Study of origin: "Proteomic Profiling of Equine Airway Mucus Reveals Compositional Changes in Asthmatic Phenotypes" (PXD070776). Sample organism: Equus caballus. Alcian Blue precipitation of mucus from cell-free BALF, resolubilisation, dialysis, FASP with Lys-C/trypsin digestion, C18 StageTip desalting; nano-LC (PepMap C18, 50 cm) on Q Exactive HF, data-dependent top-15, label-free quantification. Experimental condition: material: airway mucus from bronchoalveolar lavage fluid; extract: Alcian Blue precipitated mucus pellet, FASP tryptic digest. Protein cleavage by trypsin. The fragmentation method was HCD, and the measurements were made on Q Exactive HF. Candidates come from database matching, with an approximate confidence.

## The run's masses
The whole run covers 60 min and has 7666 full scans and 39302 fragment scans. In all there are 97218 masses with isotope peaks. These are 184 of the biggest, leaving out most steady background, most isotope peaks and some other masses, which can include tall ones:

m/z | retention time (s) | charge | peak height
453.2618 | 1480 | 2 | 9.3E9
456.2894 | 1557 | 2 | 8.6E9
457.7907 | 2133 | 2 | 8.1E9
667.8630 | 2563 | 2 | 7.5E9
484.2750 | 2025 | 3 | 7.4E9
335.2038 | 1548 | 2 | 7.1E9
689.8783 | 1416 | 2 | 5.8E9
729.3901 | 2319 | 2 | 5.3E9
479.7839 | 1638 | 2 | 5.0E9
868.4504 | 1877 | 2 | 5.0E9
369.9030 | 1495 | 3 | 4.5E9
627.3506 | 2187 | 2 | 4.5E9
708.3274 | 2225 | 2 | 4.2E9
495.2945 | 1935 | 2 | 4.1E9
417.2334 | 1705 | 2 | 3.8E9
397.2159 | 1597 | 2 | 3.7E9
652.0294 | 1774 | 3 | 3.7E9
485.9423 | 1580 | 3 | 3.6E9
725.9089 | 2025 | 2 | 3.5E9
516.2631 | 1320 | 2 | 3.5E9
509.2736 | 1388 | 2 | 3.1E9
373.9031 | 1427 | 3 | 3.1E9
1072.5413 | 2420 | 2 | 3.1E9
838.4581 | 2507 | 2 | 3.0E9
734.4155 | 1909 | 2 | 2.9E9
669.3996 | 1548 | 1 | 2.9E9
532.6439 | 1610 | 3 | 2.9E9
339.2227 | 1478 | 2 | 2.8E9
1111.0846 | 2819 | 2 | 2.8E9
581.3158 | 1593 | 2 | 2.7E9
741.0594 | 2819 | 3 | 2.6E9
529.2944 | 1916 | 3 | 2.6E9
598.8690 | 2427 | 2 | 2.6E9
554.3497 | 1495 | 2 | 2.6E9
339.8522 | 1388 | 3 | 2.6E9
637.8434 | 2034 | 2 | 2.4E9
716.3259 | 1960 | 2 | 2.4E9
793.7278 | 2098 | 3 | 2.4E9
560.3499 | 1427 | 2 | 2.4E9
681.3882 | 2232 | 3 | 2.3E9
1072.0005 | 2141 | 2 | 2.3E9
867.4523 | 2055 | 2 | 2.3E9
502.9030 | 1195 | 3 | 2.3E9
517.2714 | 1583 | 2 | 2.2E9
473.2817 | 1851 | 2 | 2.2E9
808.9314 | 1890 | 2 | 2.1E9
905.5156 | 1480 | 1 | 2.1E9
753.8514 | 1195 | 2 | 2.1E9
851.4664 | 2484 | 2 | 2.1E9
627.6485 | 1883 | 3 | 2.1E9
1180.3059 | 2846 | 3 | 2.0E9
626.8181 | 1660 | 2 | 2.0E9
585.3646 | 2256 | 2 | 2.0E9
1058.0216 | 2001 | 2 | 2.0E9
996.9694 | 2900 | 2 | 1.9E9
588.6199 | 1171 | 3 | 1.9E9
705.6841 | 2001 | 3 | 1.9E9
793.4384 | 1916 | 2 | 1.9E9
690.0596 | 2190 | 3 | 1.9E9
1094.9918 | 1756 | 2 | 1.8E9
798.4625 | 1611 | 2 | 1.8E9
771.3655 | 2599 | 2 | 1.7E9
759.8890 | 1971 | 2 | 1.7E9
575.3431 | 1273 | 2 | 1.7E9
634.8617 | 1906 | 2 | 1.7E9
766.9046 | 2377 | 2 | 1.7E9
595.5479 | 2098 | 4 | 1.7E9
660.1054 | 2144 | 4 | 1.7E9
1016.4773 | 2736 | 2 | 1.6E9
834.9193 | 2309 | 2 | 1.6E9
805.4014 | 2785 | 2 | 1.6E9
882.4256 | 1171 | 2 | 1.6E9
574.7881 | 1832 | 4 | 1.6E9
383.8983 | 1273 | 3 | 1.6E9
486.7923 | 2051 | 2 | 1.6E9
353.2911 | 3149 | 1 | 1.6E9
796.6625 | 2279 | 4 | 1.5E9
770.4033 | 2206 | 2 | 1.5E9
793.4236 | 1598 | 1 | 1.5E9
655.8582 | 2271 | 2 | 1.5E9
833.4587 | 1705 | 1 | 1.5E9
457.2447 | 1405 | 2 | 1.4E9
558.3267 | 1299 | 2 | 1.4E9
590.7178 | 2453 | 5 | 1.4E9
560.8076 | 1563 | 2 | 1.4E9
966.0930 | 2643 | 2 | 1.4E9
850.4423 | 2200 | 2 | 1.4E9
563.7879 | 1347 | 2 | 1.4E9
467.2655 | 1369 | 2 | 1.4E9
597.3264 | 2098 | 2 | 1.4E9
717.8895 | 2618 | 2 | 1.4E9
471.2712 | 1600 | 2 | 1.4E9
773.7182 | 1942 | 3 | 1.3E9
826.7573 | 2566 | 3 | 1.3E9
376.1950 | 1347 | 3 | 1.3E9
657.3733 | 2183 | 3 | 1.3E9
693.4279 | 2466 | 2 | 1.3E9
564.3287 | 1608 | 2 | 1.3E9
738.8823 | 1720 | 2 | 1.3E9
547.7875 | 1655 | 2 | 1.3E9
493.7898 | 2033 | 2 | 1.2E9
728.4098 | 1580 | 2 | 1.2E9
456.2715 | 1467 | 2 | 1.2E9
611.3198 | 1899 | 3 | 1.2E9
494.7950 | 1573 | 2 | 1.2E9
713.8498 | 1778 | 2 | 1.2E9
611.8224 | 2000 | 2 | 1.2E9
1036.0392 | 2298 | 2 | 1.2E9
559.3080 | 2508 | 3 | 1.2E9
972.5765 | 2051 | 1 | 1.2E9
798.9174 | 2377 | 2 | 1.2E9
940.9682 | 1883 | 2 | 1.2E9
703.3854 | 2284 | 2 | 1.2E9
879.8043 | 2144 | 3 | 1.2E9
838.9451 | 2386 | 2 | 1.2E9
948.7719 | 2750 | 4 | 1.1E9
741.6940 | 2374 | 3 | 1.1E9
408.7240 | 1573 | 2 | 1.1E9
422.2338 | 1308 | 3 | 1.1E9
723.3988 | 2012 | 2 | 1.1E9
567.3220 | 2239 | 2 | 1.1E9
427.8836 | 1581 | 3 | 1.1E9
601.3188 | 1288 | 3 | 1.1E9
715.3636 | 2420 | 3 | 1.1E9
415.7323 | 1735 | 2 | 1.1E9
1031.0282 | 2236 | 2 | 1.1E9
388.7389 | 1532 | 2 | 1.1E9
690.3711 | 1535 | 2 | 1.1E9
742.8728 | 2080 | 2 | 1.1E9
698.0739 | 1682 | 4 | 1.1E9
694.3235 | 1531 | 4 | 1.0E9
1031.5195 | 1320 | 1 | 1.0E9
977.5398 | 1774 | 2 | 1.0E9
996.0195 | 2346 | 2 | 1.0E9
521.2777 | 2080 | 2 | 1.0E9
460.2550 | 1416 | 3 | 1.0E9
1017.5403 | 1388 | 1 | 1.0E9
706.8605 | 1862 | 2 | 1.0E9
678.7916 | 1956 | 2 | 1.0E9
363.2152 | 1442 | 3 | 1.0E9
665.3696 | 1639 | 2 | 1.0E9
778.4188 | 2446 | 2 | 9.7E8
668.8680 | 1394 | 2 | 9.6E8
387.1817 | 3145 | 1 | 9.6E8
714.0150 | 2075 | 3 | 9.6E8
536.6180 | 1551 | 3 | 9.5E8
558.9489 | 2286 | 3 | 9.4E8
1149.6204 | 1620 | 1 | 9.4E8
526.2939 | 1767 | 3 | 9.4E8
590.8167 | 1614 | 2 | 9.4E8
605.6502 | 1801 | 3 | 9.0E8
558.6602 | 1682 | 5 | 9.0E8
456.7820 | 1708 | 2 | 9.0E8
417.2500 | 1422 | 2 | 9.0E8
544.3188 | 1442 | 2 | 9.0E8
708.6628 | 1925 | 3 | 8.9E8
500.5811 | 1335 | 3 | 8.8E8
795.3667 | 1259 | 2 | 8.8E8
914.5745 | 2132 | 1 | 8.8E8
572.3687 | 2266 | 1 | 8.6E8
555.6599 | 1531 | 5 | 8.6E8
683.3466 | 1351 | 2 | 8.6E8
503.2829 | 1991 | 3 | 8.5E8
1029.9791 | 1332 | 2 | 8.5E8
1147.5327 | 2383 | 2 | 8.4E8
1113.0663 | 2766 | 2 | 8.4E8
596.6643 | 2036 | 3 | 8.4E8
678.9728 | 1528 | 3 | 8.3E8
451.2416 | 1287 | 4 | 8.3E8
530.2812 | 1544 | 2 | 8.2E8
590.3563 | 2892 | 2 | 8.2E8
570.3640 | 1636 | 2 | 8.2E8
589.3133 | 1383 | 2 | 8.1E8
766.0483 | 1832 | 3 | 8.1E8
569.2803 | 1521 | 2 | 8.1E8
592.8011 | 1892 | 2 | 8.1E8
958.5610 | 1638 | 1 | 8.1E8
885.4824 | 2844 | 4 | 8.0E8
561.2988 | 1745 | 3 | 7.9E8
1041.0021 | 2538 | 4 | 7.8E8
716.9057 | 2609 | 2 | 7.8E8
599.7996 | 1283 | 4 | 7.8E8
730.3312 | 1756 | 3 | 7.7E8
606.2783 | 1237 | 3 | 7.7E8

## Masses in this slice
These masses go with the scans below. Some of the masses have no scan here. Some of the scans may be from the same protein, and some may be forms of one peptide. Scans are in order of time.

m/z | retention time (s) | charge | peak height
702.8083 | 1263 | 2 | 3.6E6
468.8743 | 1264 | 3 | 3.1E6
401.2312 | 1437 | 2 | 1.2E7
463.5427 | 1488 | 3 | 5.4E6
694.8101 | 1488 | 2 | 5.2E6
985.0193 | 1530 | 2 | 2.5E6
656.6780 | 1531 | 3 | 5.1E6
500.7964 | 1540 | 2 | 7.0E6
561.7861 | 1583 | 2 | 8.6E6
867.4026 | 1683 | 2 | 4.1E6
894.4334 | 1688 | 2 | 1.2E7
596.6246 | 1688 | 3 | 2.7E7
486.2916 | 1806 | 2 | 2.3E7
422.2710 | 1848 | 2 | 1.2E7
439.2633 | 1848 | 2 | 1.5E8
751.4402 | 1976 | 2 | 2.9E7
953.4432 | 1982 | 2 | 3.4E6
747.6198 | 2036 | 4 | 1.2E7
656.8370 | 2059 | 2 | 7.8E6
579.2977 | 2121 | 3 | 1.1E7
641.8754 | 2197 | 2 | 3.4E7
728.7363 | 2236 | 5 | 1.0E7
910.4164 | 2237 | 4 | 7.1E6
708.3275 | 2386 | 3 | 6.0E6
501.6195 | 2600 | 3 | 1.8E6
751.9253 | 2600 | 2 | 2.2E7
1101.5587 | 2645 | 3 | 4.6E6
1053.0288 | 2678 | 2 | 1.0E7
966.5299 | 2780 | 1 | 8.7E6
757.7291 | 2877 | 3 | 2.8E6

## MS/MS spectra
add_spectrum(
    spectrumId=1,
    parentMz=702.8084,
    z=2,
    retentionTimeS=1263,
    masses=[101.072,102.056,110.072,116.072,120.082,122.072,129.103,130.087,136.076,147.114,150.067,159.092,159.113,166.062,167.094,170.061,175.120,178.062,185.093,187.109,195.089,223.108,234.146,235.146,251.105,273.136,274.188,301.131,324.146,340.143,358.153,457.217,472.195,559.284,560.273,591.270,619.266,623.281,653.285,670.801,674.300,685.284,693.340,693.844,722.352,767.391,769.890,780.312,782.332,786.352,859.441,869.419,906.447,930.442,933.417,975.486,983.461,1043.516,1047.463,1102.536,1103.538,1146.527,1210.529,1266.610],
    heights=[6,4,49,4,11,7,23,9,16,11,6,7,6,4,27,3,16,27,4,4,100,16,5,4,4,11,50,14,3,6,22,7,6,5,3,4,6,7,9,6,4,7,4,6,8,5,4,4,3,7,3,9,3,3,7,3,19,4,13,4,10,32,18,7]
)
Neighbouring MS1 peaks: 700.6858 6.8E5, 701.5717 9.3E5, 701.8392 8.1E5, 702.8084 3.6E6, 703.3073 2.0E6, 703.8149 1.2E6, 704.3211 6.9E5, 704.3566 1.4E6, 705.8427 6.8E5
Peptide: GHYNFYSM[+15.9949]DVR
Confidence: very high
Peak labels: b(2) = 195.089; y(2) = 274.188; Imm-H = 110.072; y(9)-CH4SO = 1146.527; a(2) = 167.094; b(3) = 358.153; y(8)-CH4SO = 983.461; y(9) = 1210.529; Imm-Y = 136.076; y(1) = 175.120; int(YS-CO) = 223.108; b(5)-H2O++ = 301.131; y(8) = 1047.463; Imm-F = 120.082; y(7)-CH4SO = 869.419; y(6)-CH4SO = 722.352; y(7) = 933.417; y(6) = 786.352; y(5) = 623.281; b(3)-H2O = 340.143; b(5) = 619.266; b(4) = 472.195; y(5)-CH4SO = 559.284; y(10)++ = 674.300; a(5) = 591.270; int(YS) = 251.105; b(6) = 782.332

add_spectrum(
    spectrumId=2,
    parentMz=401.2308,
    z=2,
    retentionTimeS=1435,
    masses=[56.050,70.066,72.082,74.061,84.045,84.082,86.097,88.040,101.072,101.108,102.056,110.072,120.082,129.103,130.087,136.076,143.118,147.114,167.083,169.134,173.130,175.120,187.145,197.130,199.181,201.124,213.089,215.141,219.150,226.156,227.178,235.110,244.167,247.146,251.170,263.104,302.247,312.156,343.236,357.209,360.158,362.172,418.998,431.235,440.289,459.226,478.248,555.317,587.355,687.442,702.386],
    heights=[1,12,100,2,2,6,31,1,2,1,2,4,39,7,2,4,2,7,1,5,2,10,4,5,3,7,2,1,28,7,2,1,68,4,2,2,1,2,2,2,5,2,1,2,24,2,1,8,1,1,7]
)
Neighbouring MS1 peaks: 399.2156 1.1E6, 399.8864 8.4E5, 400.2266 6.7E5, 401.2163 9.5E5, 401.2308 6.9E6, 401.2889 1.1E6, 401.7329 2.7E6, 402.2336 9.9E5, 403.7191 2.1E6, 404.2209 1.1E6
Peptide: VFDPVPK
Confidence: very high
Peak labels: Imm-V = 72.082; y(2) = 244.167; Imm-F = 120.082; a(2) = 219.150; y(4) = 440.289; Imm-P = 70.066; y(5) = 555.317; y(2)-H2O = 226.156; y(6) = 702.386; y(1)-H2O = 129.103; y(1) = 147.114; Imm-K-NH3 = 84.082; int(PV-CO) = 169.134; int(PV) = 197.130; int(FDP) = 360.158; b(2) = 247.146; int(DPV) = 312.156; int(DP) = 213.089; y(1)-NH3 = 130.087; b(4) = 459.226; int(FD) = 263.104; b(3) = 362.172; a(4) = 431.235; y(3) = 343.236; Imm-K = 101.108; int(FD-CO) = 235.110; Imm-D = 88.040

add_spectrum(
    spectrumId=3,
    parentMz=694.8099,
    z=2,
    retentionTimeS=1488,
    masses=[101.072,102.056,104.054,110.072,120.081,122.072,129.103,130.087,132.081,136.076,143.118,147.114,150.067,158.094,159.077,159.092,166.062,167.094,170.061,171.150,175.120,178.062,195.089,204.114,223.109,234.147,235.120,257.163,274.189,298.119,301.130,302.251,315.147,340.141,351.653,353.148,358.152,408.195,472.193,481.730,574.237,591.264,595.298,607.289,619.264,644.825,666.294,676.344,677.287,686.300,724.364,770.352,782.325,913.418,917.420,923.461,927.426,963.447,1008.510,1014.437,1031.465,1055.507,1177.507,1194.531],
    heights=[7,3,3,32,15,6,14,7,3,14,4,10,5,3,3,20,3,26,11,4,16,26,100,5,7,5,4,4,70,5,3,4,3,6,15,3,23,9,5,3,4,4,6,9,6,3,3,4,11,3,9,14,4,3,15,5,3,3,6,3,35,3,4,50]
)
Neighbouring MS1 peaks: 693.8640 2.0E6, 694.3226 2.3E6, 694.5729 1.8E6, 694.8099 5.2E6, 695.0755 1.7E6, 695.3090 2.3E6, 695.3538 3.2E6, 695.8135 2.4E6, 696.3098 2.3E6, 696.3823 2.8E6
Relative to scan 1, the neutral mass is about 16.00 Da lighter. The peaks in common include that scan's b(2), b(3), b(4), b(5), b(6), y(1) and y(2). Shifted by that mass: scan 1's y(5) to 607.289, y(6) to 770.352, y(7) to 917.420, y(8) to 1031.465, y(9) to 1194.531.
Peptide: GHYNFYSMDVR
Confidence: very high
Peak labels: b(2) = 195.089; y(2) = 274.189; y(9) = 1194.531; y(8) = 1031.465; Imm-H = 110.072; a(2) = 167.094; b(3) = 358.152; y(1) = 175.120; Imm-F = 120.081; y(7) = 917.420; Imm-Y = 136.076; y(6) = 770.352; y(5) = 607.289; b(3)-H2O = 340.141; b(5) = 619.264; b(4) = 472.193; y(2)-NH3 = 257.163; y(9)-NH3 = 1177.507; b(6) = 782.325; y(10)++ = 666.294; Imm-M = 104.054; b(5)-H2O++ = 301.130; y(8)-NH3 = 1014.437; y(1)-NH3 = 158.094; prec-NH3++ = 686.300

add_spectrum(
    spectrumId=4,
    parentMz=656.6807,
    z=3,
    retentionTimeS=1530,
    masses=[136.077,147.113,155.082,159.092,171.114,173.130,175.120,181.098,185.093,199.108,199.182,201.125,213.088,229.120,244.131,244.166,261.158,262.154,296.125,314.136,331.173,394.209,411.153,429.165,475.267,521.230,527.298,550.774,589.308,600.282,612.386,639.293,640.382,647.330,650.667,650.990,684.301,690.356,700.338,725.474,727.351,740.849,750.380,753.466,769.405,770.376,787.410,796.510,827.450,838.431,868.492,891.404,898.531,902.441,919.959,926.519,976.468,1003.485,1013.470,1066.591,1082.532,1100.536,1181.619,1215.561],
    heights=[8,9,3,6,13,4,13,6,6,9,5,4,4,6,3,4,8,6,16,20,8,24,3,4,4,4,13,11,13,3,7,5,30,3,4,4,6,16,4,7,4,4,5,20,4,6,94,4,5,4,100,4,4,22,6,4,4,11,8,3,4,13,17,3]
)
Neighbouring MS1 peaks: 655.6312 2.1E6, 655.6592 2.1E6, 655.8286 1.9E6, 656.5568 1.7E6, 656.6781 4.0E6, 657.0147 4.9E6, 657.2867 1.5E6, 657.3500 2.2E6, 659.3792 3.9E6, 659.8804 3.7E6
Peptide: SSRPVILDPTDPTNNVSR
Confidence: very high
Peak labels: b(8) = 868.492; y(7) = 787.410; b(6) = 640.382; y(7)++ = 394.209; y(8) = 902.441; b(7) = 753.466; int(DPT) = 314.136; b(11) = 1181.619; int(DPT-H2O) = 296.125; y(6) = 690.356; y(10) = 1100.536; b(5) = 527.298; y(1) = 175.120; int(PT-CO) = 171.114; y(5) = 589.308; y(10)++ = 550.774; y(9) = 1003.485; int(PT) = 199.108; b(3) = 331.173; a(7) = 725.474; a(6) = 612.386; int(LD) = 229.120; y(2) = 262.154; int(PT-H2O) = 181.098; y(7)-NH3 = 770.376; int(DP-CO) = 185.093; int(DP) = 213.088; y(7)-H2O = 769.405; y(4) = 475.267; y(10)-H2O = 1082.532; int(LD-CO) = 201.125; int(DPTD) = 429.165; b(10) = 1066.591; y(11) = 1215.561

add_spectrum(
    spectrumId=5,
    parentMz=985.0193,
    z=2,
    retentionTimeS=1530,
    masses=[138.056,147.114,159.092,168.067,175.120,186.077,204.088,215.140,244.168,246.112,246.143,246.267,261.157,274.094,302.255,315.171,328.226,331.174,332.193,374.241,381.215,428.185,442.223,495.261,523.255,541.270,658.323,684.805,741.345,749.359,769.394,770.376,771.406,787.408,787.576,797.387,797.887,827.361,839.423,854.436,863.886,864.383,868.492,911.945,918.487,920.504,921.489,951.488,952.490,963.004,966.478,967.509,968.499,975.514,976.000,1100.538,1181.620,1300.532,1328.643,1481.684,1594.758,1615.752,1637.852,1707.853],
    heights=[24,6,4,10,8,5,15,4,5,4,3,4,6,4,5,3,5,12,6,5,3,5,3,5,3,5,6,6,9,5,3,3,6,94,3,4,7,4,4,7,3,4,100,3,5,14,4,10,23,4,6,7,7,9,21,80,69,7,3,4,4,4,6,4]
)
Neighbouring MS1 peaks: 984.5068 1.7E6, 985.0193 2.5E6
Peptide: SSRPVILDPTDPTNNVSR at M+1
Confidence: high
Peak labels: b(8) = 868.492; y(7) = 787.408; y(10) = 1100.538; b(11) = 1181.620; prec-NH3++ = 976.000; b(3) = 331.174; prec-H2O++ = 975.514; y(1) = 175.120; y(15) = 1637.852; y(7)-H2O = 769.394; y(7)-NH3 = 770.376; y(12) = 1328.643

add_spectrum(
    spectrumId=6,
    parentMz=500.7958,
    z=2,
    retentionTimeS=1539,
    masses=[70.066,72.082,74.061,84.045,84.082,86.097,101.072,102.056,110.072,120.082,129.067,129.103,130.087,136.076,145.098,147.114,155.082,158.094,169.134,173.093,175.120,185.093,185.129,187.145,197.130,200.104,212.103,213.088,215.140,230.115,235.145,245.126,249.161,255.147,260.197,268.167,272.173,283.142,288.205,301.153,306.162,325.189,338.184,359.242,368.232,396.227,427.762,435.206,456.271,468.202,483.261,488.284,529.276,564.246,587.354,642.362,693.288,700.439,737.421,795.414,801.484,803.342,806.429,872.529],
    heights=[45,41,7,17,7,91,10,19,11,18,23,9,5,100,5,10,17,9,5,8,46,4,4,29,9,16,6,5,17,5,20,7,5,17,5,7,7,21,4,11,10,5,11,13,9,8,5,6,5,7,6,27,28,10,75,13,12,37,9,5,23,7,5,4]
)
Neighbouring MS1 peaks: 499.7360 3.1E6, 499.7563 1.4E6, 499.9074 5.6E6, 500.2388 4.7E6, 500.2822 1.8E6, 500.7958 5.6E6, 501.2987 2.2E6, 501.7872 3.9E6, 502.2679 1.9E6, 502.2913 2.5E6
Peptide: AGATIVEAIR
Confidence: very high
Peak labels: Imm-L/I = 86.097; y(5) = 587.354; y(1) = 175.120; Imm-V = 72.082; y(6) = 700.439; int(TI-CO) = 187.145; y(4) = 488.284; b(2) = 129.067; y(7) = 801.484; b(4)-H2O = 283.142; Imm-E = 102.056; int(AT-H2O) = 155.082; Imm-E-H2O = 84.045; int(TI) = 215.140; b(3) = 200.104; y(3) = 359.242; b(4) = 301.153; a(2) = 101.072; int(TI-H2O) = 197.130; y(1)-NH3 = 158.094; b(5)-H2O = 396.227; int(AT) = 173.093; Imm-T = 74.061; int(GAT-H2O) = 212.103; y(8)-H2O++ = 427.762; int(AT-CO) = 145.098; y(9)-H2O++ = 456.271; int(GAT) = 230.115; y(2) = 288.205; int(AI) = 185.129; y(8) = 872.529

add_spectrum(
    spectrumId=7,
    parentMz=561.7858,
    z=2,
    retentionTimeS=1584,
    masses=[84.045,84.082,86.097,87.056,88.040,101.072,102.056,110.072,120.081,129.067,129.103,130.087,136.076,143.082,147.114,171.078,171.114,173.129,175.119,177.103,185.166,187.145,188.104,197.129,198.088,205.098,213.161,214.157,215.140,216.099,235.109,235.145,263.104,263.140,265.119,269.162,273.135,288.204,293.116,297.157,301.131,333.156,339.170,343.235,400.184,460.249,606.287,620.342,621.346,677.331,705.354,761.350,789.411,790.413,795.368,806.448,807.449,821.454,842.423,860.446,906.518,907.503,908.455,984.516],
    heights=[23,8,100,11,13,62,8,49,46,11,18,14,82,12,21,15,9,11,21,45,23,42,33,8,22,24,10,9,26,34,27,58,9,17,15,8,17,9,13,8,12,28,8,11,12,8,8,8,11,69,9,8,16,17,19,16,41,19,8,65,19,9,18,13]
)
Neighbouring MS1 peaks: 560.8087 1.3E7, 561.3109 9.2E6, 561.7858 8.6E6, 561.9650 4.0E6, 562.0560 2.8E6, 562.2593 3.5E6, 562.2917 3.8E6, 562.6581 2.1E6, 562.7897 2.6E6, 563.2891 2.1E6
Peptide: GFQLPSSQMK
Confidence: high
Peak labels: Imm-L/I = 86.097; y(6) = 677.331; Imm-Q = 101.072; Imm-F = 120.081; a(2) = 177.103; b(3) = 333.156; b(2) = 205.098; Imm-Q-NH3 = 84.045; y(1) = 147.114; y(1)-H2O = 129.103; y(7) = 790.413; y(1)-NH3 = 130.087; int(PSSQ) = 400.184; Imm-K-NH3 = 84.082; y(6)++ = 339.170

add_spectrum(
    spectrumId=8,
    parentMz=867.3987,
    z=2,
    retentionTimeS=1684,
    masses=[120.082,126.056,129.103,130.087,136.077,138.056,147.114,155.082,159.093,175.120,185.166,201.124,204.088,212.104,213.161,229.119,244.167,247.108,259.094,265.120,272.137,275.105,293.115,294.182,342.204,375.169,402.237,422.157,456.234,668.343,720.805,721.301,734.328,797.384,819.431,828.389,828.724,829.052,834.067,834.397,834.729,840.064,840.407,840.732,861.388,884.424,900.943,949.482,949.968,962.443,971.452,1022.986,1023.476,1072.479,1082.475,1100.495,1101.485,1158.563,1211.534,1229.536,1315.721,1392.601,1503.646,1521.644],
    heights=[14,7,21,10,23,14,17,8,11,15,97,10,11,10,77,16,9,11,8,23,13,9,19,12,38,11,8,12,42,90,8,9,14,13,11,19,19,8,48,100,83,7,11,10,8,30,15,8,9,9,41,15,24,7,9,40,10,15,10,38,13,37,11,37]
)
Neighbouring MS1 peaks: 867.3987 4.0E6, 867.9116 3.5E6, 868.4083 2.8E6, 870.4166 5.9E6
Peptide: IVEYEESSEPNYFK
Confidence: high
Peak labels: a(2) = 185.166; y(5) = 668.343; b(2) = 213.161; y(8) = 971.452; y(9) = 1100.495; b(3) = 342.204; y(10) = 1229.536; y(11) = 1392.601; y(12) = 1521.644; y(7) = 884.424; int(EY-CO) = 265.120; Imm-Y = 136.077; y(1)-H2O = 129.103; int(EY) = 293.115; y(1) = 147.114; int(VE) = 229.119; Imm-F = 120.082; y(6) = 797.384; y(2) = 294.182; int(EYE) = 422.157; y(12)-H2O = 1503.646; int(PNY) = 375.169; int(PN) = 212.104; int(VE-CO) = 201.124; y(10)-H2O = 1211.534; y(1)-NH3 = 130.087; int(EY-H2O) = 275.105; y(9)-H2O = 1082.475; int(EE) = 259.094

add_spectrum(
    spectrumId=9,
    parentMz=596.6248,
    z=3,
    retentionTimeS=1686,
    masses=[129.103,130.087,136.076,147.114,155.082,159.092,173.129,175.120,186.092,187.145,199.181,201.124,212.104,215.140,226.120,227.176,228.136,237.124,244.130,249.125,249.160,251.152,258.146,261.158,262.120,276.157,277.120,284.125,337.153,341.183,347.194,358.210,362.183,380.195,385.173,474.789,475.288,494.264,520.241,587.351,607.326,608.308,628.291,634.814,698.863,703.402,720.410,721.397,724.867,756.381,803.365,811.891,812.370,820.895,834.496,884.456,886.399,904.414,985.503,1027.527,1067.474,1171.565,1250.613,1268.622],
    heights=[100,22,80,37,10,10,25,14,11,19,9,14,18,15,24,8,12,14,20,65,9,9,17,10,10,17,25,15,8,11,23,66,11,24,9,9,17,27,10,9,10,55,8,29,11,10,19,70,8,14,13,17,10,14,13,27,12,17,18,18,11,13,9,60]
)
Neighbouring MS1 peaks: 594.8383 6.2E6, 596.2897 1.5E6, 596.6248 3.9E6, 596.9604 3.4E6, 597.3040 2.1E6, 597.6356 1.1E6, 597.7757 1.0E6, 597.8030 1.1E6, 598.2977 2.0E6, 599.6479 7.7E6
Peptide: FEDKPGETYLNFAEK
Confidence: very high
Peak labels: y(1)-H2O = 129.103; Imm-Y = 136.076; y(6) = 721.397; a(2) = 249.125; y(11) = 1268.622; y(5) = 608.308; y(1) = 147.114; y(11)++ = 634.814; y(4) = 494.264; y(7) = 884.456; b(2) = 277.120; y(3) = 347.194; y(1)-NH3 = 130.087; int(DK) = 244.130; y(8) = 985.503; y(14)-H2O++ = 811.891; y(2)-H2O = 258.146; b(8) = 904.414; y(2) = 276.157; int(PGE) = 284.125; y(13)++ = 756.381; y(14)++ = 820.895; y(10) = 1171.565; b(7) = 803.365; b(8)-H2O = 886.399; int(LN) = 228.136; b(9) = 1067.474; y(12)++ = 698.863; int(DKP) = 341.183; b(14)-H2O++ = 812.370; int(PG) = 155.082; b(4) = 520.241; int(NF) = 262.120; int(PGET) = 385.173; y(11)-H2O = 1250.613
Probably mixed in: ELHINLIPNK (2+, m/z 595.85): y(2) = 261.158; y(3) = 358.210; b(3) = 380.195; b(5) = 607.326; b(6) = 720.410

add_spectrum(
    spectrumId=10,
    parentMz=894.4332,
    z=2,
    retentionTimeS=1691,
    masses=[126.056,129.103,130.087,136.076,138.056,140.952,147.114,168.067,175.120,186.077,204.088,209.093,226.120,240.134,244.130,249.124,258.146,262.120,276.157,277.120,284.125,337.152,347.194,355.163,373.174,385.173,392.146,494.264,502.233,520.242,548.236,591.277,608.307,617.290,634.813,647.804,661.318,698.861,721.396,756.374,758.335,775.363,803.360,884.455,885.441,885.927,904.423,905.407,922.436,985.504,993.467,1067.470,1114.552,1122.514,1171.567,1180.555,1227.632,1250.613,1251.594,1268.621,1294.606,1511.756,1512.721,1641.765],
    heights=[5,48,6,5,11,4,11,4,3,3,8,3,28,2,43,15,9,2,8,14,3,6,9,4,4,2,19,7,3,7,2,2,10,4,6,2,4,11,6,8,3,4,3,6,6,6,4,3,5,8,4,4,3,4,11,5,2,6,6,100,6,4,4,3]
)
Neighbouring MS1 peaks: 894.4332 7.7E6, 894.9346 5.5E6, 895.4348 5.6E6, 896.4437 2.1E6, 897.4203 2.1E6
Same neutral mass as scan 9, at another charge and at about the same time. Recurring here: scan 9's y(6), y(7), y(8), y(10), y(11), y(11)++, y(12)++ and y(13)++.
Peptide: FEDKPGETYLNFAEK
Confidence: very high
Peak labels: y(11) = 1268.621; y(1)-H2O = 129.103; int(DK) = 244.130; b(3) = 392.146; a(2) = 249.124; b(2) = 277.120; y(12)++ = 698.861; y(1) = 147.114; y(10) = 1171.567; y(5) = 608.307; y(3) = 347.194; y(2)-H2O = 258.146; y(8) = 985.504; y(13)++ = 756.374; y(2) = 276.157; b(4) = 520.242; y(4) = 494.264; y(11)++ = 634.813; y(6) = 721.396; y(7) = 884.455; b(11) = 1294.606; y(1)-NH3 = 130.087; prec-NH3++ = 885.927; y(11)-NH3 = 1251.594; y(11)-H2O = 1250.613; Imm-Y = 136.076; b(10) = 1180.555; b(13) = 1512.721; a(7) = 775.363; int(EDK-H2O) = 355.163; y(13) = 1511.756; int(PGETYL) = 661.318; int(EDK) = 373.174; b(5) = 617.290; b(9) = 1067.470; int(PGE) = 284.125; b(14) = 1641.765; b(7) = 803.360; b(4)-H2O = 502.233; y(9) = 1114.552; y(5)-NH3 = 591.277; b(11)++ = 647.804; int(PGET) = 385.173; int(PGETY) = 548.236; int(NF) = 262.120

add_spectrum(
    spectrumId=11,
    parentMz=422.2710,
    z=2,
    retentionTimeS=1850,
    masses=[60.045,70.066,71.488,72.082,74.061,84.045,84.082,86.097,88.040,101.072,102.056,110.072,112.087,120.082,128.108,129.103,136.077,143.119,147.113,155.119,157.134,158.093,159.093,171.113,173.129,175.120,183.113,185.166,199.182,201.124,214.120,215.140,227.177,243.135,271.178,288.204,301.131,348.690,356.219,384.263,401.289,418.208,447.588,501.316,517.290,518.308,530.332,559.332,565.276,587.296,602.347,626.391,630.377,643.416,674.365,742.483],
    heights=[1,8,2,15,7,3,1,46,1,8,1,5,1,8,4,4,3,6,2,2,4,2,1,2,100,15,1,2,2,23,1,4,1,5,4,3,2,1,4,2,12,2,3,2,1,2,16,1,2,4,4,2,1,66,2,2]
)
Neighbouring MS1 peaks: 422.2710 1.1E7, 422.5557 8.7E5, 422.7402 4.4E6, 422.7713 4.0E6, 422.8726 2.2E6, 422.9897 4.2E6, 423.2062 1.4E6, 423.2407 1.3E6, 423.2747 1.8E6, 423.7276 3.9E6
Peptide: TVLELIR
Confidence: very high
Peak labels: a(2) = 173.129; y(5) = 643.416; Imm-L/I = 86.097; b(2) = 201.124; y(4) = 530.332; Imm-V = 72.082; y(1) = 175.120; y(3) = 401.289; a(1) = 74.061; int(LE) = 243.135; int(LE-CO) = 215.140; y(2)-NH3 = 271.178; int(LEL) = 356.219; y(2) = 288.204; Imm-E-H2O = 84.045; int(LI-CO) = 199.182; y(3)-NH3 = 384.263; y(5)-NH3 = 626.391; y(6) = 742.483; y(1)-NH3 = 158.093; Imm-E = 102.056; b(2)-H2O = 183.113; Imm-R-NH3 = 112.087; int(LI) = 227.177

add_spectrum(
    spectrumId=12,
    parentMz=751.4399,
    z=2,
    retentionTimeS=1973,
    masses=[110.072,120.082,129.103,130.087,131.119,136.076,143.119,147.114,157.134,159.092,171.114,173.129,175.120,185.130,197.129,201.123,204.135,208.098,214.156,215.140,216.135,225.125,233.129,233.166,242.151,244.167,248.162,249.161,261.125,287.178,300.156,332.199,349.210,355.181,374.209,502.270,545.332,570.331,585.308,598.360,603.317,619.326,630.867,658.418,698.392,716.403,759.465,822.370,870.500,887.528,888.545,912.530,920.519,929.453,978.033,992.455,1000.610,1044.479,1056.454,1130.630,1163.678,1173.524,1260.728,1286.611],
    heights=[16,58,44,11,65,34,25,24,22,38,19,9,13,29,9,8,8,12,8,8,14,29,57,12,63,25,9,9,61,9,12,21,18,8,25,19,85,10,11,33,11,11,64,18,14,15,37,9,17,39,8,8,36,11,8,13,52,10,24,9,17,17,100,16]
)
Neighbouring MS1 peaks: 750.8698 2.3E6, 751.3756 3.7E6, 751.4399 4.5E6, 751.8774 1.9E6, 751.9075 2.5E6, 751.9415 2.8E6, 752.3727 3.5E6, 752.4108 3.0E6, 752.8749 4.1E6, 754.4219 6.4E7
Peptide: LQPYLQTLPVTTK
Confidence: very high
Peak labels: y(11) = 1260.728; y(5) = 545.332; y(11)++ = 630.867; b(2) = 242.151; int(PY) = 261.125; int(PY-CO) = 233.129; y(9) = 1000.610; y(1)-H2O = 129.103; y(8) = 887.528; y(7) = 759.465; Imm-Y = 136.076; b(2)-NH3 = 225.125; int(PYL) = 374.209; y(1) = 147.114; b(4) = 502.270; y(6) = 658.418; y(3) = 349.210; y(8)-NH3 = 870.500; y(10) = 1163.678; int(PYLQTL) = 716.403; int(PYLQT) = 603.317; y(1)-NH3 = 130.087; int(PV) = 197.129; int(VT-CO) = 173.129; y(2) = 248.162; a(2) = 214.156; int(TL) = 215.140; int(VT) = 201.123

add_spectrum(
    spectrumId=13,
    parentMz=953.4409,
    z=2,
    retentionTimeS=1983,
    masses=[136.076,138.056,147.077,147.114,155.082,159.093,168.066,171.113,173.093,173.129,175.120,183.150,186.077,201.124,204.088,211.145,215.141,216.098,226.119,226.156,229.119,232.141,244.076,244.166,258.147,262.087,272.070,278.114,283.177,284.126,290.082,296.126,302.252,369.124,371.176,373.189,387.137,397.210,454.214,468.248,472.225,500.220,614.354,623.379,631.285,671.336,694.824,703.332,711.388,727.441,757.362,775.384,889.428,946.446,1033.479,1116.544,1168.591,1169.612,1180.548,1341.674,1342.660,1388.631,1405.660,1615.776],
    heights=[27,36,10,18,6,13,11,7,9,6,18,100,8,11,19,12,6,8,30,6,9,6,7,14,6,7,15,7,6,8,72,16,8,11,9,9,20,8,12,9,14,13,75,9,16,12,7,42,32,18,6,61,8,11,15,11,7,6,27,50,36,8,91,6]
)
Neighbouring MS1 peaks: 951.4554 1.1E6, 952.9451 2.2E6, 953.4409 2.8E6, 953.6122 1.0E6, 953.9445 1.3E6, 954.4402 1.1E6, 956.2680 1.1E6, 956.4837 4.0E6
Peptide: EC[+57.0215]PIPQFSGNPPM[+15.9949]TWK at M+1
Confidence: high
Peak labels: y(12) = 1405.660; b(2) = 290.082; y(6) = 775.384; y(12)++ = 703.332; y(6)-CH4SO = 711.388; y(10) = 1180.548; b(3) = 387.137; y(1) = 147.114; int(PQFSGN) = 631.285; b(2)-H2O = 272.070; y(9) = 1033.479; a(4) = 472.225; Imm-W = 159.093; b(4) = 500.220; y(12)-CH4SO++ = 671.336; y(8) = 946.446; b(3)-H2O = 369.124; y(10)-CH4SO = 1116.544; int(C[+57.0215]PI) = 371.176; int(PQF) = 373.189; y(12)-NH3 = 1388.631; y(7) = 889.428; y(12)-NH3++ = 694.824; a(2) = 262.087

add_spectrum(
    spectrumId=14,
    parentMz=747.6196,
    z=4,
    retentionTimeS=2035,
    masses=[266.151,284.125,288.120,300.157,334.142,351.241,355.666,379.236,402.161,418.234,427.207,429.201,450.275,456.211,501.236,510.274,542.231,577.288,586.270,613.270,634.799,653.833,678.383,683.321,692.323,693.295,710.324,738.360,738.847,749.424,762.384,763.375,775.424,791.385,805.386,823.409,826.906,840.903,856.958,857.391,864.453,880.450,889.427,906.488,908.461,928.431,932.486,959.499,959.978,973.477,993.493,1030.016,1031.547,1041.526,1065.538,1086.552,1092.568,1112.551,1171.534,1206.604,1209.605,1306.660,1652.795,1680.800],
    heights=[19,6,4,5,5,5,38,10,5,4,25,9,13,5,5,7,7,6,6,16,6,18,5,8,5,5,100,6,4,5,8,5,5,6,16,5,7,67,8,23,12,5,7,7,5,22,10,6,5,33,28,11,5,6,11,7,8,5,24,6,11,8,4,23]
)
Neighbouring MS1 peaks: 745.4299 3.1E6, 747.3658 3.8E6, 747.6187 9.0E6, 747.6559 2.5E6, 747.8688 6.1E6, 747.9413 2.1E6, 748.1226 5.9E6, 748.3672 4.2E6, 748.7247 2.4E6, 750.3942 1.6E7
Peptide: GEFFNPAHRDPPPFAPPALAFPADHDR at M+1
Confidence: very high
Peak labels: y(6) = 710.324; b(15)++ = 840.903; y(6)++ = 355.666; b(18)++ = 973.477; y(3) = 427.207; b(10) = 1171.534; y(7) = 857.391; b(15) = 1680.800; y(8) = 928.431; int(APP) = 266.151; y(12)++ = 653.833; b(14)++ = 805.386; y(5) = 613.270; int(PPALA) = 450.275; y(11) = 1209.605; b(20)++ = 1065.538; b(19)++ = 1030.016; int(PPAL) = 379.236; y(7)++ = 429.201; b(12)++ = 683.321; y(12) = 1306.660; y(4) = 542.231; b(16)++ = 889.427; int(PPPFA) = 510.274; int(PAHRD) = 577.288; y(9) = 1041.526; b(10)++ = 586.270; int(PAD) = 284.125; b(11)++ = 634.799; b(3) = 334.142; y(6)-NH3 = 693.295; y(8)-NH3++ = 456.211; y(10) = 1112.551; y(17)++ = 908.461; a(15) = 1652.795

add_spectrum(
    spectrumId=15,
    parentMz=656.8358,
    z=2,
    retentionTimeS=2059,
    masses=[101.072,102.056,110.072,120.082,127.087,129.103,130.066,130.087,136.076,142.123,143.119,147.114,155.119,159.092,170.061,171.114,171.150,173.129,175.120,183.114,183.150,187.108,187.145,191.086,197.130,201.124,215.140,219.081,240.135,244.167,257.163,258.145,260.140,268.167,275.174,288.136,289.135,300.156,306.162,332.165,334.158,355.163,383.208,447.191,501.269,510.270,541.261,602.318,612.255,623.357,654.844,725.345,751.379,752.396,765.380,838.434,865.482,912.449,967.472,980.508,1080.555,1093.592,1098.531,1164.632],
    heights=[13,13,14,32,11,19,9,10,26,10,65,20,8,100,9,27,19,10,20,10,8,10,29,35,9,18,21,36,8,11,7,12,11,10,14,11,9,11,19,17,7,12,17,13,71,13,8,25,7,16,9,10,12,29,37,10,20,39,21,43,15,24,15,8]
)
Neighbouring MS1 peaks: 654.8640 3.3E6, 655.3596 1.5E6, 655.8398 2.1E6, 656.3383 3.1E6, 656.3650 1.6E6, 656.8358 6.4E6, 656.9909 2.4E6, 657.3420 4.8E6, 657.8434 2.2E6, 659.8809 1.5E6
Peptide: LTWFYTPEQK
Confidence: very high
Peak labels: Imm-W = 159.092; y(4) = 501.269; y(7) = 912.449; y(6) = 765.380; Imm-F = 120.082; a(2) = 187.145; Imm-Y = 136.076; y(5) = 602.318; b(2) = 215.140; y(1) = 147.114; y(1)-H2O = 129.103; b(3)-H2O = 383.208; y(8) = 1098.531; y(2) = 275.174; Imm-E = 102.056; Imm-Q = 101.072; int(PEQ) = 355.163; y(2)-NH3 = 258.145; y(1)-NH3 = 130.087; b(2)-H2O = 197.130; y(8)-NH3++ = 541.261; y(2)-H2O = 257.163
Probably mixed in: M[+15.9949]ALDIEIATYR (2+, m/z 656.34): y(1) = 175.120; b(2) = 219.081; b(3) = 332.165; b(4) = 447.191; y(4) = 510.270; y(5) = 623.357; y(6) = 752.396; y(7) = 865.482; y(8) = 980.508; y(9) = 1093.592; y(10) = 1164.632

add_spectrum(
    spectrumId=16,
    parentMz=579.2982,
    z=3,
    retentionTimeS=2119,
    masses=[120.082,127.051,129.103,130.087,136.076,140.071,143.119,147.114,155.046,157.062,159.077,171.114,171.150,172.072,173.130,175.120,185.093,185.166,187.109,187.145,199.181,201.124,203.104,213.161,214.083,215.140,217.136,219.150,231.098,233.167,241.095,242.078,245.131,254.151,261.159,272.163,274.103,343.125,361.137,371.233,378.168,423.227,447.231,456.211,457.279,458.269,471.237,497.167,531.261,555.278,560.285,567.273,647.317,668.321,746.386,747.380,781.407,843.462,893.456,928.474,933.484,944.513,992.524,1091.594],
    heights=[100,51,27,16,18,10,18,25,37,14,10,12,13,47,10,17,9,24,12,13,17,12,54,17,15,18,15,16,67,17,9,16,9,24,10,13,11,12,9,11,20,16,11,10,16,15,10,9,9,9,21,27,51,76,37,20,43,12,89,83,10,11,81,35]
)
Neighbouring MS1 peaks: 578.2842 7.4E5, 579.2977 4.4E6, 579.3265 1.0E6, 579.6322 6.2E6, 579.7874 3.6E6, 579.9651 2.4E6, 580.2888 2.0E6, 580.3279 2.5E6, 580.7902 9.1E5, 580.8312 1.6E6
Peptide: GNSDGTLVVFVSHFEK
Confidence: very high
Peak labels: Imm-F = 120.082; y(7) = 893.456; y(8) = 992.524; y(5) = 647.317; b(2) = 172.072; y(6) = 746.386; b(2)-NH3 = 155.046; y(9) = 1091.594; y(1)-H2O = 129.103; y(1) = 147.114; int(GTL-H2O) = 254.151; y(4) = 560.285; y(1)-NH3 = 130.087; b(3)-NH3 = 242.078; y(3) = 423.227; int(GTL) = 272.163; int(GTLV) = 371.233; y(7)++ = 447.231; int(DGT) = 274.103; int(FVSH) = 471.237; b(3)-H2O = 241.095; int(SDGT) = 361.137
Probably mixed in: TEFLTFMNR (2+, m/z 579.79): y(1) = 175.120; b(2) = 231.098; b(3) = 378.168; y(4) = 567.273; y(5) = 668.321; y(6) = 781.407; y(7) = 928.474

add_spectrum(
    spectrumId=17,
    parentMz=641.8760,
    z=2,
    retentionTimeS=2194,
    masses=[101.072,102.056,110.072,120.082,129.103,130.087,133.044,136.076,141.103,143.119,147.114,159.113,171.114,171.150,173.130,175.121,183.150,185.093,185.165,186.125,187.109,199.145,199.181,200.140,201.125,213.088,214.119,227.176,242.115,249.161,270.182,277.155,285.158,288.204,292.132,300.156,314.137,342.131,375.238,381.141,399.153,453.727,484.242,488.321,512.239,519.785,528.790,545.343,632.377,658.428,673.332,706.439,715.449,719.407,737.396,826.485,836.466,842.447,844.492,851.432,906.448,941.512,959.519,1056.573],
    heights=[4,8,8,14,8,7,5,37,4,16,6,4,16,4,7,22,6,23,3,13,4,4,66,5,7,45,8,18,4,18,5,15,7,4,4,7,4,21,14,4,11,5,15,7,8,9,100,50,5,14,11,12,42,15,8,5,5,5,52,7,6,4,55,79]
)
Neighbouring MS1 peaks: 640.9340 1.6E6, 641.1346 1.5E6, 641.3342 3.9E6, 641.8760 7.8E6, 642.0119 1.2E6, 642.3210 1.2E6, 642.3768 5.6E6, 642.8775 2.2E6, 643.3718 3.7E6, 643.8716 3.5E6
Peptide: LLPDEGLGLSIR
Confidence: very high
Peak labels: y(10)++ = 528.790; y(10) = 1056.573; a(2) = 199.181; y(9) = 959.519; y(8) = 844.492; y(5) = 545.343; int(PD) = 213.088; y(7) = 715.449; int(PD-CO) = 185.093; y(1) = 175.121; int(PDE) = 342.131; b(2) = 227.176; int(GL) = 171.114; int(GL-CO) = 143.119; y(6) = 658.428; y(3) = 375.238; int(PDEG) = 399.153; y(10)-H2O++ = 519.785; Imm-E = 102.056; int(PDEGL) = 512.239; y(4) = 488.321; int(LS) = 201.125; int(LS-CO) = 173.130; int(EGL) = 300.156; y(8)-H2O = 826.485; y(9)-H2O = 941.512; y(2) = 288.204

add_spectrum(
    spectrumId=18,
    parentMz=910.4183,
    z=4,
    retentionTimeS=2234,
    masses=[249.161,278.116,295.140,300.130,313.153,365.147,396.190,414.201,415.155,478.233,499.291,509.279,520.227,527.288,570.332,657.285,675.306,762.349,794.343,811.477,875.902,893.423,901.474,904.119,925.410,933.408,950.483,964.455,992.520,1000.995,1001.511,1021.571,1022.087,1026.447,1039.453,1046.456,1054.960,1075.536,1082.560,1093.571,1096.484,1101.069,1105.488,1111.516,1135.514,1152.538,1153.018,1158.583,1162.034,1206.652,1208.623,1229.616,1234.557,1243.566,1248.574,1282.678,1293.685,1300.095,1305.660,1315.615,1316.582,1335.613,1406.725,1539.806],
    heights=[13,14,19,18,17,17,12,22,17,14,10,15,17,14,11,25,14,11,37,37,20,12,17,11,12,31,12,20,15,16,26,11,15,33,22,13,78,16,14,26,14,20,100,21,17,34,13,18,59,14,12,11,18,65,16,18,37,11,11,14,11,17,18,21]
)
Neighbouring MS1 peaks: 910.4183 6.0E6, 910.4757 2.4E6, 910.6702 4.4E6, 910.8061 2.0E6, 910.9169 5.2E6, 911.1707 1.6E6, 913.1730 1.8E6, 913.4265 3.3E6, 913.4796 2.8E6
Peptide: NNADFLSYNIYLTGWDESQASHFAVHHDEEK at M+1
Confidence: very high
Peak labels: y(19)++ = 1105.488; y(18)++ = 1054.960; y(21)++ = 1243.566; y(20)++ = 1162.034; y(6) = 794.343; b(10) = 1152.538; y(17)++ = 1026.447; y(16)++ = 933.408; y(5) = 657.285; b(9) = 1039.453; y(9) = 1111.516; y(15)++ = 875.902; y(8) = 964.455; b(3) = 300.130; y(21)-H2O++ = 1234.557; b(4) = 415.155; y(11) = 1335.613; int(SYN) = 365.147; b(10)-NH3 = 1135.514; y(4) = 520.227; y(10) = 1248.574; b(11) = 1315.615; int(YN) = 278.116; b(6) = 675.306; y(19)-H2O++ = 1096.484; int(LSYN) = 478.233; y(18)-NH3++ = 1046.456; y(20)-H2O++ = 1153.018; y(7) = 893.423; b(8) = 925.410; b(7) = 762.349; y(22)++ = 1300.095

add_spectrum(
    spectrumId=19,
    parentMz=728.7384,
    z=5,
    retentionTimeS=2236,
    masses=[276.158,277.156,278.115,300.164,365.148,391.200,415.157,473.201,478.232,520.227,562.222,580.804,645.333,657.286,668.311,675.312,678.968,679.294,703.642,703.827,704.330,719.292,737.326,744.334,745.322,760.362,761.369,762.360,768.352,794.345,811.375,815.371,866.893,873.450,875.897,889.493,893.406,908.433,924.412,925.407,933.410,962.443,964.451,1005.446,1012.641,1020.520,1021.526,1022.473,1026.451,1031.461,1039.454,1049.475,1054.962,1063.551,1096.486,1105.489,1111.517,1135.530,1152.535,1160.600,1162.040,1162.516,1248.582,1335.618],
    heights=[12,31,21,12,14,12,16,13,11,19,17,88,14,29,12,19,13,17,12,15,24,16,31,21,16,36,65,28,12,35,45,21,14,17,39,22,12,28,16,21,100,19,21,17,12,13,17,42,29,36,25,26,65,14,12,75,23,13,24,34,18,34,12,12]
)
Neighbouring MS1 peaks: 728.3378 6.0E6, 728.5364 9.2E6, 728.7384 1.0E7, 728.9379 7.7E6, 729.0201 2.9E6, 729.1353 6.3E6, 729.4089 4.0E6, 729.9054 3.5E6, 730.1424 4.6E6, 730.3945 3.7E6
Peptide: NNADFLSYNIYLTGWDESQASHFAVHHDEEK at M+2
Confidence: very high
Peak labels: y(16)++ = 933.410; y(19)++ = 1105.489; y(18)++ = 1054.962; y(14)++ = 811.375; y(15)++ = 875.897; y(6) = 794.345; y(19)+++ = 737.326; int(IY) = 277.156; y(5) = 657.286; y(17)++ = 1026.451; b(9) = 1039.454; b(10) = 1152.535; y(12)++ isotope = 704.330; y(9) = 1111.517; int(YN) = 278.115; y(8) = 964.451; b(8) = 925.407; b(7)-H2O = 744.334; y(4) = 520.227; b(6) = 675.312; b(5) = 562.222; b(7)-NH3 = 745.322; b(4) = 415.157; y(16)-H2O++ = 924.412; y(12)++ = 703.827; y(15)-H2O++ = 866.893; int(SYN) = 365.148; y(11) = 1335.618; y(2) = 276.158; int(YNI) = 391.200; y(7) = 893.406; y(18)+++ = 703.642; y(10) = 1248.582; y(11)++ = 668.311; y(19)-H2O++ = 1096.486; int(LSYN) = 478.232

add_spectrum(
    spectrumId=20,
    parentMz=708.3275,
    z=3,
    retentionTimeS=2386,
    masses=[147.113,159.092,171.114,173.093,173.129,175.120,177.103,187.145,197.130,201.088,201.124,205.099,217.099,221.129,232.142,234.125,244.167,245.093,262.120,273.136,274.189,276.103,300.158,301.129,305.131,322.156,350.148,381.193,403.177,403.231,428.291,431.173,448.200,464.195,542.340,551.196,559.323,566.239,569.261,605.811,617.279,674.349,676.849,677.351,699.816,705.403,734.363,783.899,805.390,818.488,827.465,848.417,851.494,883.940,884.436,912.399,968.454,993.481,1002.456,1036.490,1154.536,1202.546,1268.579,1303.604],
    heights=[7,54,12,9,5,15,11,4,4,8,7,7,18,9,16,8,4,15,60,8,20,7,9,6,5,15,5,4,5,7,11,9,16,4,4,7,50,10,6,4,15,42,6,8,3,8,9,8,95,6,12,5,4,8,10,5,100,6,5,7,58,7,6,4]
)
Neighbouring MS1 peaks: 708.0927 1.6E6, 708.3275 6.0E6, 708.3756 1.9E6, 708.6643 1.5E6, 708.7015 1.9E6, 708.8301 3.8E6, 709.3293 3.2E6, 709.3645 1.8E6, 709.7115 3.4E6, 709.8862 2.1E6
Peptide: no confident match

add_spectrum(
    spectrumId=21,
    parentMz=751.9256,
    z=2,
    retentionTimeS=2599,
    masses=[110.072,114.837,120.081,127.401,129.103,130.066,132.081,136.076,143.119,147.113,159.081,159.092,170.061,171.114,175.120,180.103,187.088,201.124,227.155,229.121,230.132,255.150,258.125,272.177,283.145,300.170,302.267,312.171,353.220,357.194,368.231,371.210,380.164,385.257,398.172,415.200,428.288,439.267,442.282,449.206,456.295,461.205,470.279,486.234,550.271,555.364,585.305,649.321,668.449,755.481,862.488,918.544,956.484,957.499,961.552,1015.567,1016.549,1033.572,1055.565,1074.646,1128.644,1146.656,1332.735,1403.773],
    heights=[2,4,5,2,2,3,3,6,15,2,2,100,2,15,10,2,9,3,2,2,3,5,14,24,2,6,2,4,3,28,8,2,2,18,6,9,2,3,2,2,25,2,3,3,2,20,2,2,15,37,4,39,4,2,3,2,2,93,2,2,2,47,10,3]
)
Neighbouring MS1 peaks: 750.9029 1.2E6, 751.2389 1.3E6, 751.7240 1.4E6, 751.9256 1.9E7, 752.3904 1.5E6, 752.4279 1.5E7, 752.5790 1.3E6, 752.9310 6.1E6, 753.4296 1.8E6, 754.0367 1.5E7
Peptide: VAWIDYSLVAPLR
Confidence: very high
Peak labels: Imm-W = 159.092; y(9) = 1033.572; y(10) = 1146.656; y(8) = 918.544; y(7) = 755.481; b(3) = 357.194; y(4) = 456.295; int(WI-CO) = 272.177; y(5) = 555.364; y(3) = 385.257; b(2) = 171.114; a(2) = 143.119; y(6) = 668.449; int(AW) = 258.125; y(11) = 1332.735; y(1) = 175.120; int(WID) = 415.200; y(3)-NH3 = 368.231; int(WI) = 300.170; Imm-Y = 136.076; int(AWID) = 486.234; y(12) = 1403.773; y(4)-NH3 = 439.267; int(SL) = 201.124; b(4) = 470.279; int(AW-CO) = 230.132; a(4) = 442.282; b(5) = 585.305; int(AWI) = 371.210; y(9)-H2O = 1015.567; int(ID) = 229.121; y(10)-H2O = 1128.644; y(9)-NH3 = 1016.549

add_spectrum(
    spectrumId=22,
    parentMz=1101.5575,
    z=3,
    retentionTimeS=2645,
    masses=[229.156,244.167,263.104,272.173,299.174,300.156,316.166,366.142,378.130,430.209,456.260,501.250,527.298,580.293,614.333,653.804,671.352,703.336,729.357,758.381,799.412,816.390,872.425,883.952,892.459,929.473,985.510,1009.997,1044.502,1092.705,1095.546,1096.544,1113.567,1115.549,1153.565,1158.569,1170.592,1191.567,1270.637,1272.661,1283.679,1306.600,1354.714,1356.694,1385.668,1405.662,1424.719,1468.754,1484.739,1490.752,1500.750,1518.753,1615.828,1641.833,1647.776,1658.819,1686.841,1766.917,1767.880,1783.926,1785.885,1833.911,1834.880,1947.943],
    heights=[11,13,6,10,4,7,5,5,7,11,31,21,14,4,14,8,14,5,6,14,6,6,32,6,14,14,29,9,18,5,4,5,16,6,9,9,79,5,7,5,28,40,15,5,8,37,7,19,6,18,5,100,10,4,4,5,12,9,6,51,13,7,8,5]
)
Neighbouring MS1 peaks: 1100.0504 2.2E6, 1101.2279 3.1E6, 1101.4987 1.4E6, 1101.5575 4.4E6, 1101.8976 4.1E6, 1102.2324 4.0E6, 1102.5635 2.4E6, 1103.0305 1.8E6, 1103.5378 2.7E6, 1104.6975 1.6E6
Peptide: SRELNESIDFDVLPAFNALGQLNSGSAPSPR at M+1
Confidence: very high
Peak labels: b(13) = 1518.753; y(12) = 1170.592; y(18) = 1783.926; b(11) = 1306.600; b(12) = 1405.662; y(9) = 872.425; y(4) = 456.260; y(10) = 985.510; y(13) = 1283.679; int(PAFNA) = 501.250; y(15) = 1468.754; a(13) = 1490.752; b(9) = 1044.502; y(11) = 1113.567; y(14) = 1354.714; y(18)++ = 892.459; b(8) = 929.473; y(8) = 758.381; y(7) = 671.352; y(5) = 527.298; y(6) = 614.333; b(15) = 1686.841; int(PAFN) = 430.209; y(2) = 272.173; b(18)++ = 1009.997; y(12)-NH3 = 1153.565; b(11)++ = 653.804; int(DFD) = 378.130; b(16) = 1833.911; b(7) = 816.390; int(DF) = 263.104; b(6) = 729.357; b(14)-H2O++ = 799.412; y(18)-NH3++ = 883.952; b(13)-H2O = 1500.750; int(PAF) = 316.166; b(12)++ = 703.336; b(10) = 1191.567; y(11)-NH3 = 1096.544; b(23)++ = 1272.661; b(17) = 1947.943; prec-NH3+++ = 1095.546; int(NAL) = 299.174

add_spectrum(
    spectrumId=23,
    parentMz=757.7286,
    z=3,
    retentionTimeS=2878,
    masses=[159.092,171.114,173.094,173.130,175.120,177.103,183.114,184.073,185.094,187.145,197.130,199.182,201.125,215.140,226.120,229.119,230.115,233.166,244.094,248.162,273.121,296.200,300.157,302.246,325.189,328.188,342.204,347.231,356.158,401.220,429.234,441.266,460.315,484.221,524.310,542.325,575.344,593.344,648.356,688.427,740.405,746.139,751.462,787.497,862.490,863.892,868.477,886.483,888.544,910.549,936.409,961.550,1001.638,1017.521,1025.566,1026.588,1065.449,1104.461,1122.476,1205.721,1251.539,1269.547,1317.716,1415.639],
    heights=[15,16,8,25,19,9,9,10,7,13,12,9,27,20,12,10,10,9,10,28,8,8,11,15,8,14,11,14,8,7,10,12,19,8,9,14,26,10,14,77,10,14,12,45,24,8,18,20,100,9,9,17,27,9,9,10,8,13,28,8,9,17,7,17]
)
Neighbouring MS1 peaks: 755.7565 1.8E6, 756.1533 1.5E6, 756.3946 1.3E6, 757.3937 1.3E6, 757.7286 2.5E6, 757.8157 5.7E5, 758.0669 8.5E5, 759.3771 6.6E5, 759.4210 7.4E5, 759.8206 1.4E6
Peptide: GSGATQFDTAEGFLTVLDLVTK at M+1
Confidence: very high
Peak labels: y(8) = 888.544; y(6) = 688.427; y(7) = 787.497; y(2) = 248.162; b(12) = 1122.476; int(TV) = 201.125; y(9) = 1001.638; y(5) = 575.344; int(TV-CO) = 173.130; int(LT) = 215.140; y(4) = 460.315; b(13) = 1269.547; y(3) = 347.231; int(VLD) = 328.188; int(LT-CO) = 187.145; b(12)-H2O = 1104.461; int(LT-H2O) = 197.130; int(LDL) = 342.204; int(LD) = 229.119; int(TQ) = 230.115; int(TVLD) = 429.234; b(3)-H2O = 184.073; b(13)-H2O = 1251.539; b(10) = 936.409; int(TV-H2O) = 183.114; y(11) = 1205.721; b(4) = 273.121; b(11) = 1065.449; b(6)-H2O = 484.221; b(5)-H2O = 356.158; int(AT) = 173.094

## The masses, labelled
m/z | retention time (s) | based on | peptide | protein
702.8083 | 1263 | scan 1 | GHYNFYSM[+15.9949]DVR | BPI
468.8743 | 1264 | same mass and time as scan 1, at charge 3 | GHYNFYSM[+15.9949]DVR | BPI
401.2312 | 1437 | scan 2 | VFDPVPK | CD48 molecule (A0A9L0TCZ0)
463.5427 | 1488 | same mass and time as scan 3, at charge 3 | GHYNFYSMDVR | BPI
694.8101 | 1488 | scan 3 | GHYNFYSMDVR | BPI
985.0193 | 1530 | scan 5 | SSRPVILDPTDPTNNVSR at M+1 | OAS2
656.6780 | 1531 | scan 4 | SSRPVILDPTDPTNNVSR | OAS2
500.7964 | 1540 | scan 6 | AGATIVEAIR | SERPINA1
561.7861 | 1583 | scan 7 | GFQLPSSQMK | BPI
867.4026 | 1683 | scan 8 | IVEYEESSEPNYFK | CD48 molecule (A0A9L0TCZ0)
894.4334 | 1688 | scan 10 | FEDKPGETYLNFAEK | CYBB
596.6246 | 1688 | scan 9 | FEDKPGETYLNFAEK | CYBB
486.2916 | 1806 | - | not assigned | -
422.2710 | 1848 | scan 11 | TVLELIR | OAS2
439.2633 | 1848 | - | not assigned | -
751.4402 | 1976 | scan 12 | LQPYLQTLPVTTK | BPI
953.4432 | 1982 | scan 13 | EC[+57.0215]PIPQFSGNPPM[+15.9949]TWK at M+1 | CYBB
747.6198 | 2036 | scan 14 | GEFFNPAHRDPPPFAPPALAFPADHDR at M+1 | BPI
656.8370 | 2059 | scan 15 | LTWFYTPEQK | CD48 molecule (A0A9L0TCZ0)
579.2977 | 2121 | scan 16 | GNSDGTLVVFVSHFEK | OAS2
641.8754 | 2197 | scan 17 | LLPDEGLGLSIR | BPI
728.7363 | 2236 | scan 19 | NNADFLSYNIYLTGWDESQASHFAVHHDEEK at M+2 | CYBB
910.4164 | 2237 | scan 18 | NNADFLSYNIYLTGWDESQASHFAVHHDEEK at M+1 | CYBB
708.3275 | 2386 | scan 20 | not assigned | -
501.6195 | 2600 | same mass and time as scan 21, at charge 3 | VAWIDYSLVAPLR | BPI
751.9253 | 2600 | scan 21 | VAWIDYSLVAPLR | BPI
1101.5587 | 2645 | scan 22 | SRELNESIDFDVLPAFNALGQLNSGSAPSPR at M+1 | OAS2
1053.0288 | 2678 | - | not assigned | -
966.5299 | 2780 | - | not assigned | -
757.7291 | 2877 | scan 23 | GSGATQFDTAEGFLTVLDLVTK at M+1 | OAS2

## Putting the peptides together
- Scans 1, 3, 7, 12, 14, 17 and 21: 6 peptides of Bactericidal permeability-increasing protein (BPI, A0A3Q2KYS2). These scans cover residues 76-108, 213-225, 229-241 and 253-279 of its 483 residues.
- Scans 2, 8 and 15: 3 peptides of CD48 molecule (A0A9L0TCZ0). These scans cover residues 126-149 and 198-204 of its 313 residues.
- Scans 4, 5, 11, 16, 22 and 23: 5 peptides of 2'-5' oligoadenylate synthase (OAS2, F7DSP6). These scans cover residues 71-86, 249-255, 285-302, 468-498 and 577-598 of its 712 residues.
- Scans 9, 10, 13, 18 and 19: 3 peptides of NADPH oxidase 2 (CYBB, A0A3Q2ICY6). These scans cover residues 154-168, 266-281 and 479-509 of its 580 residues.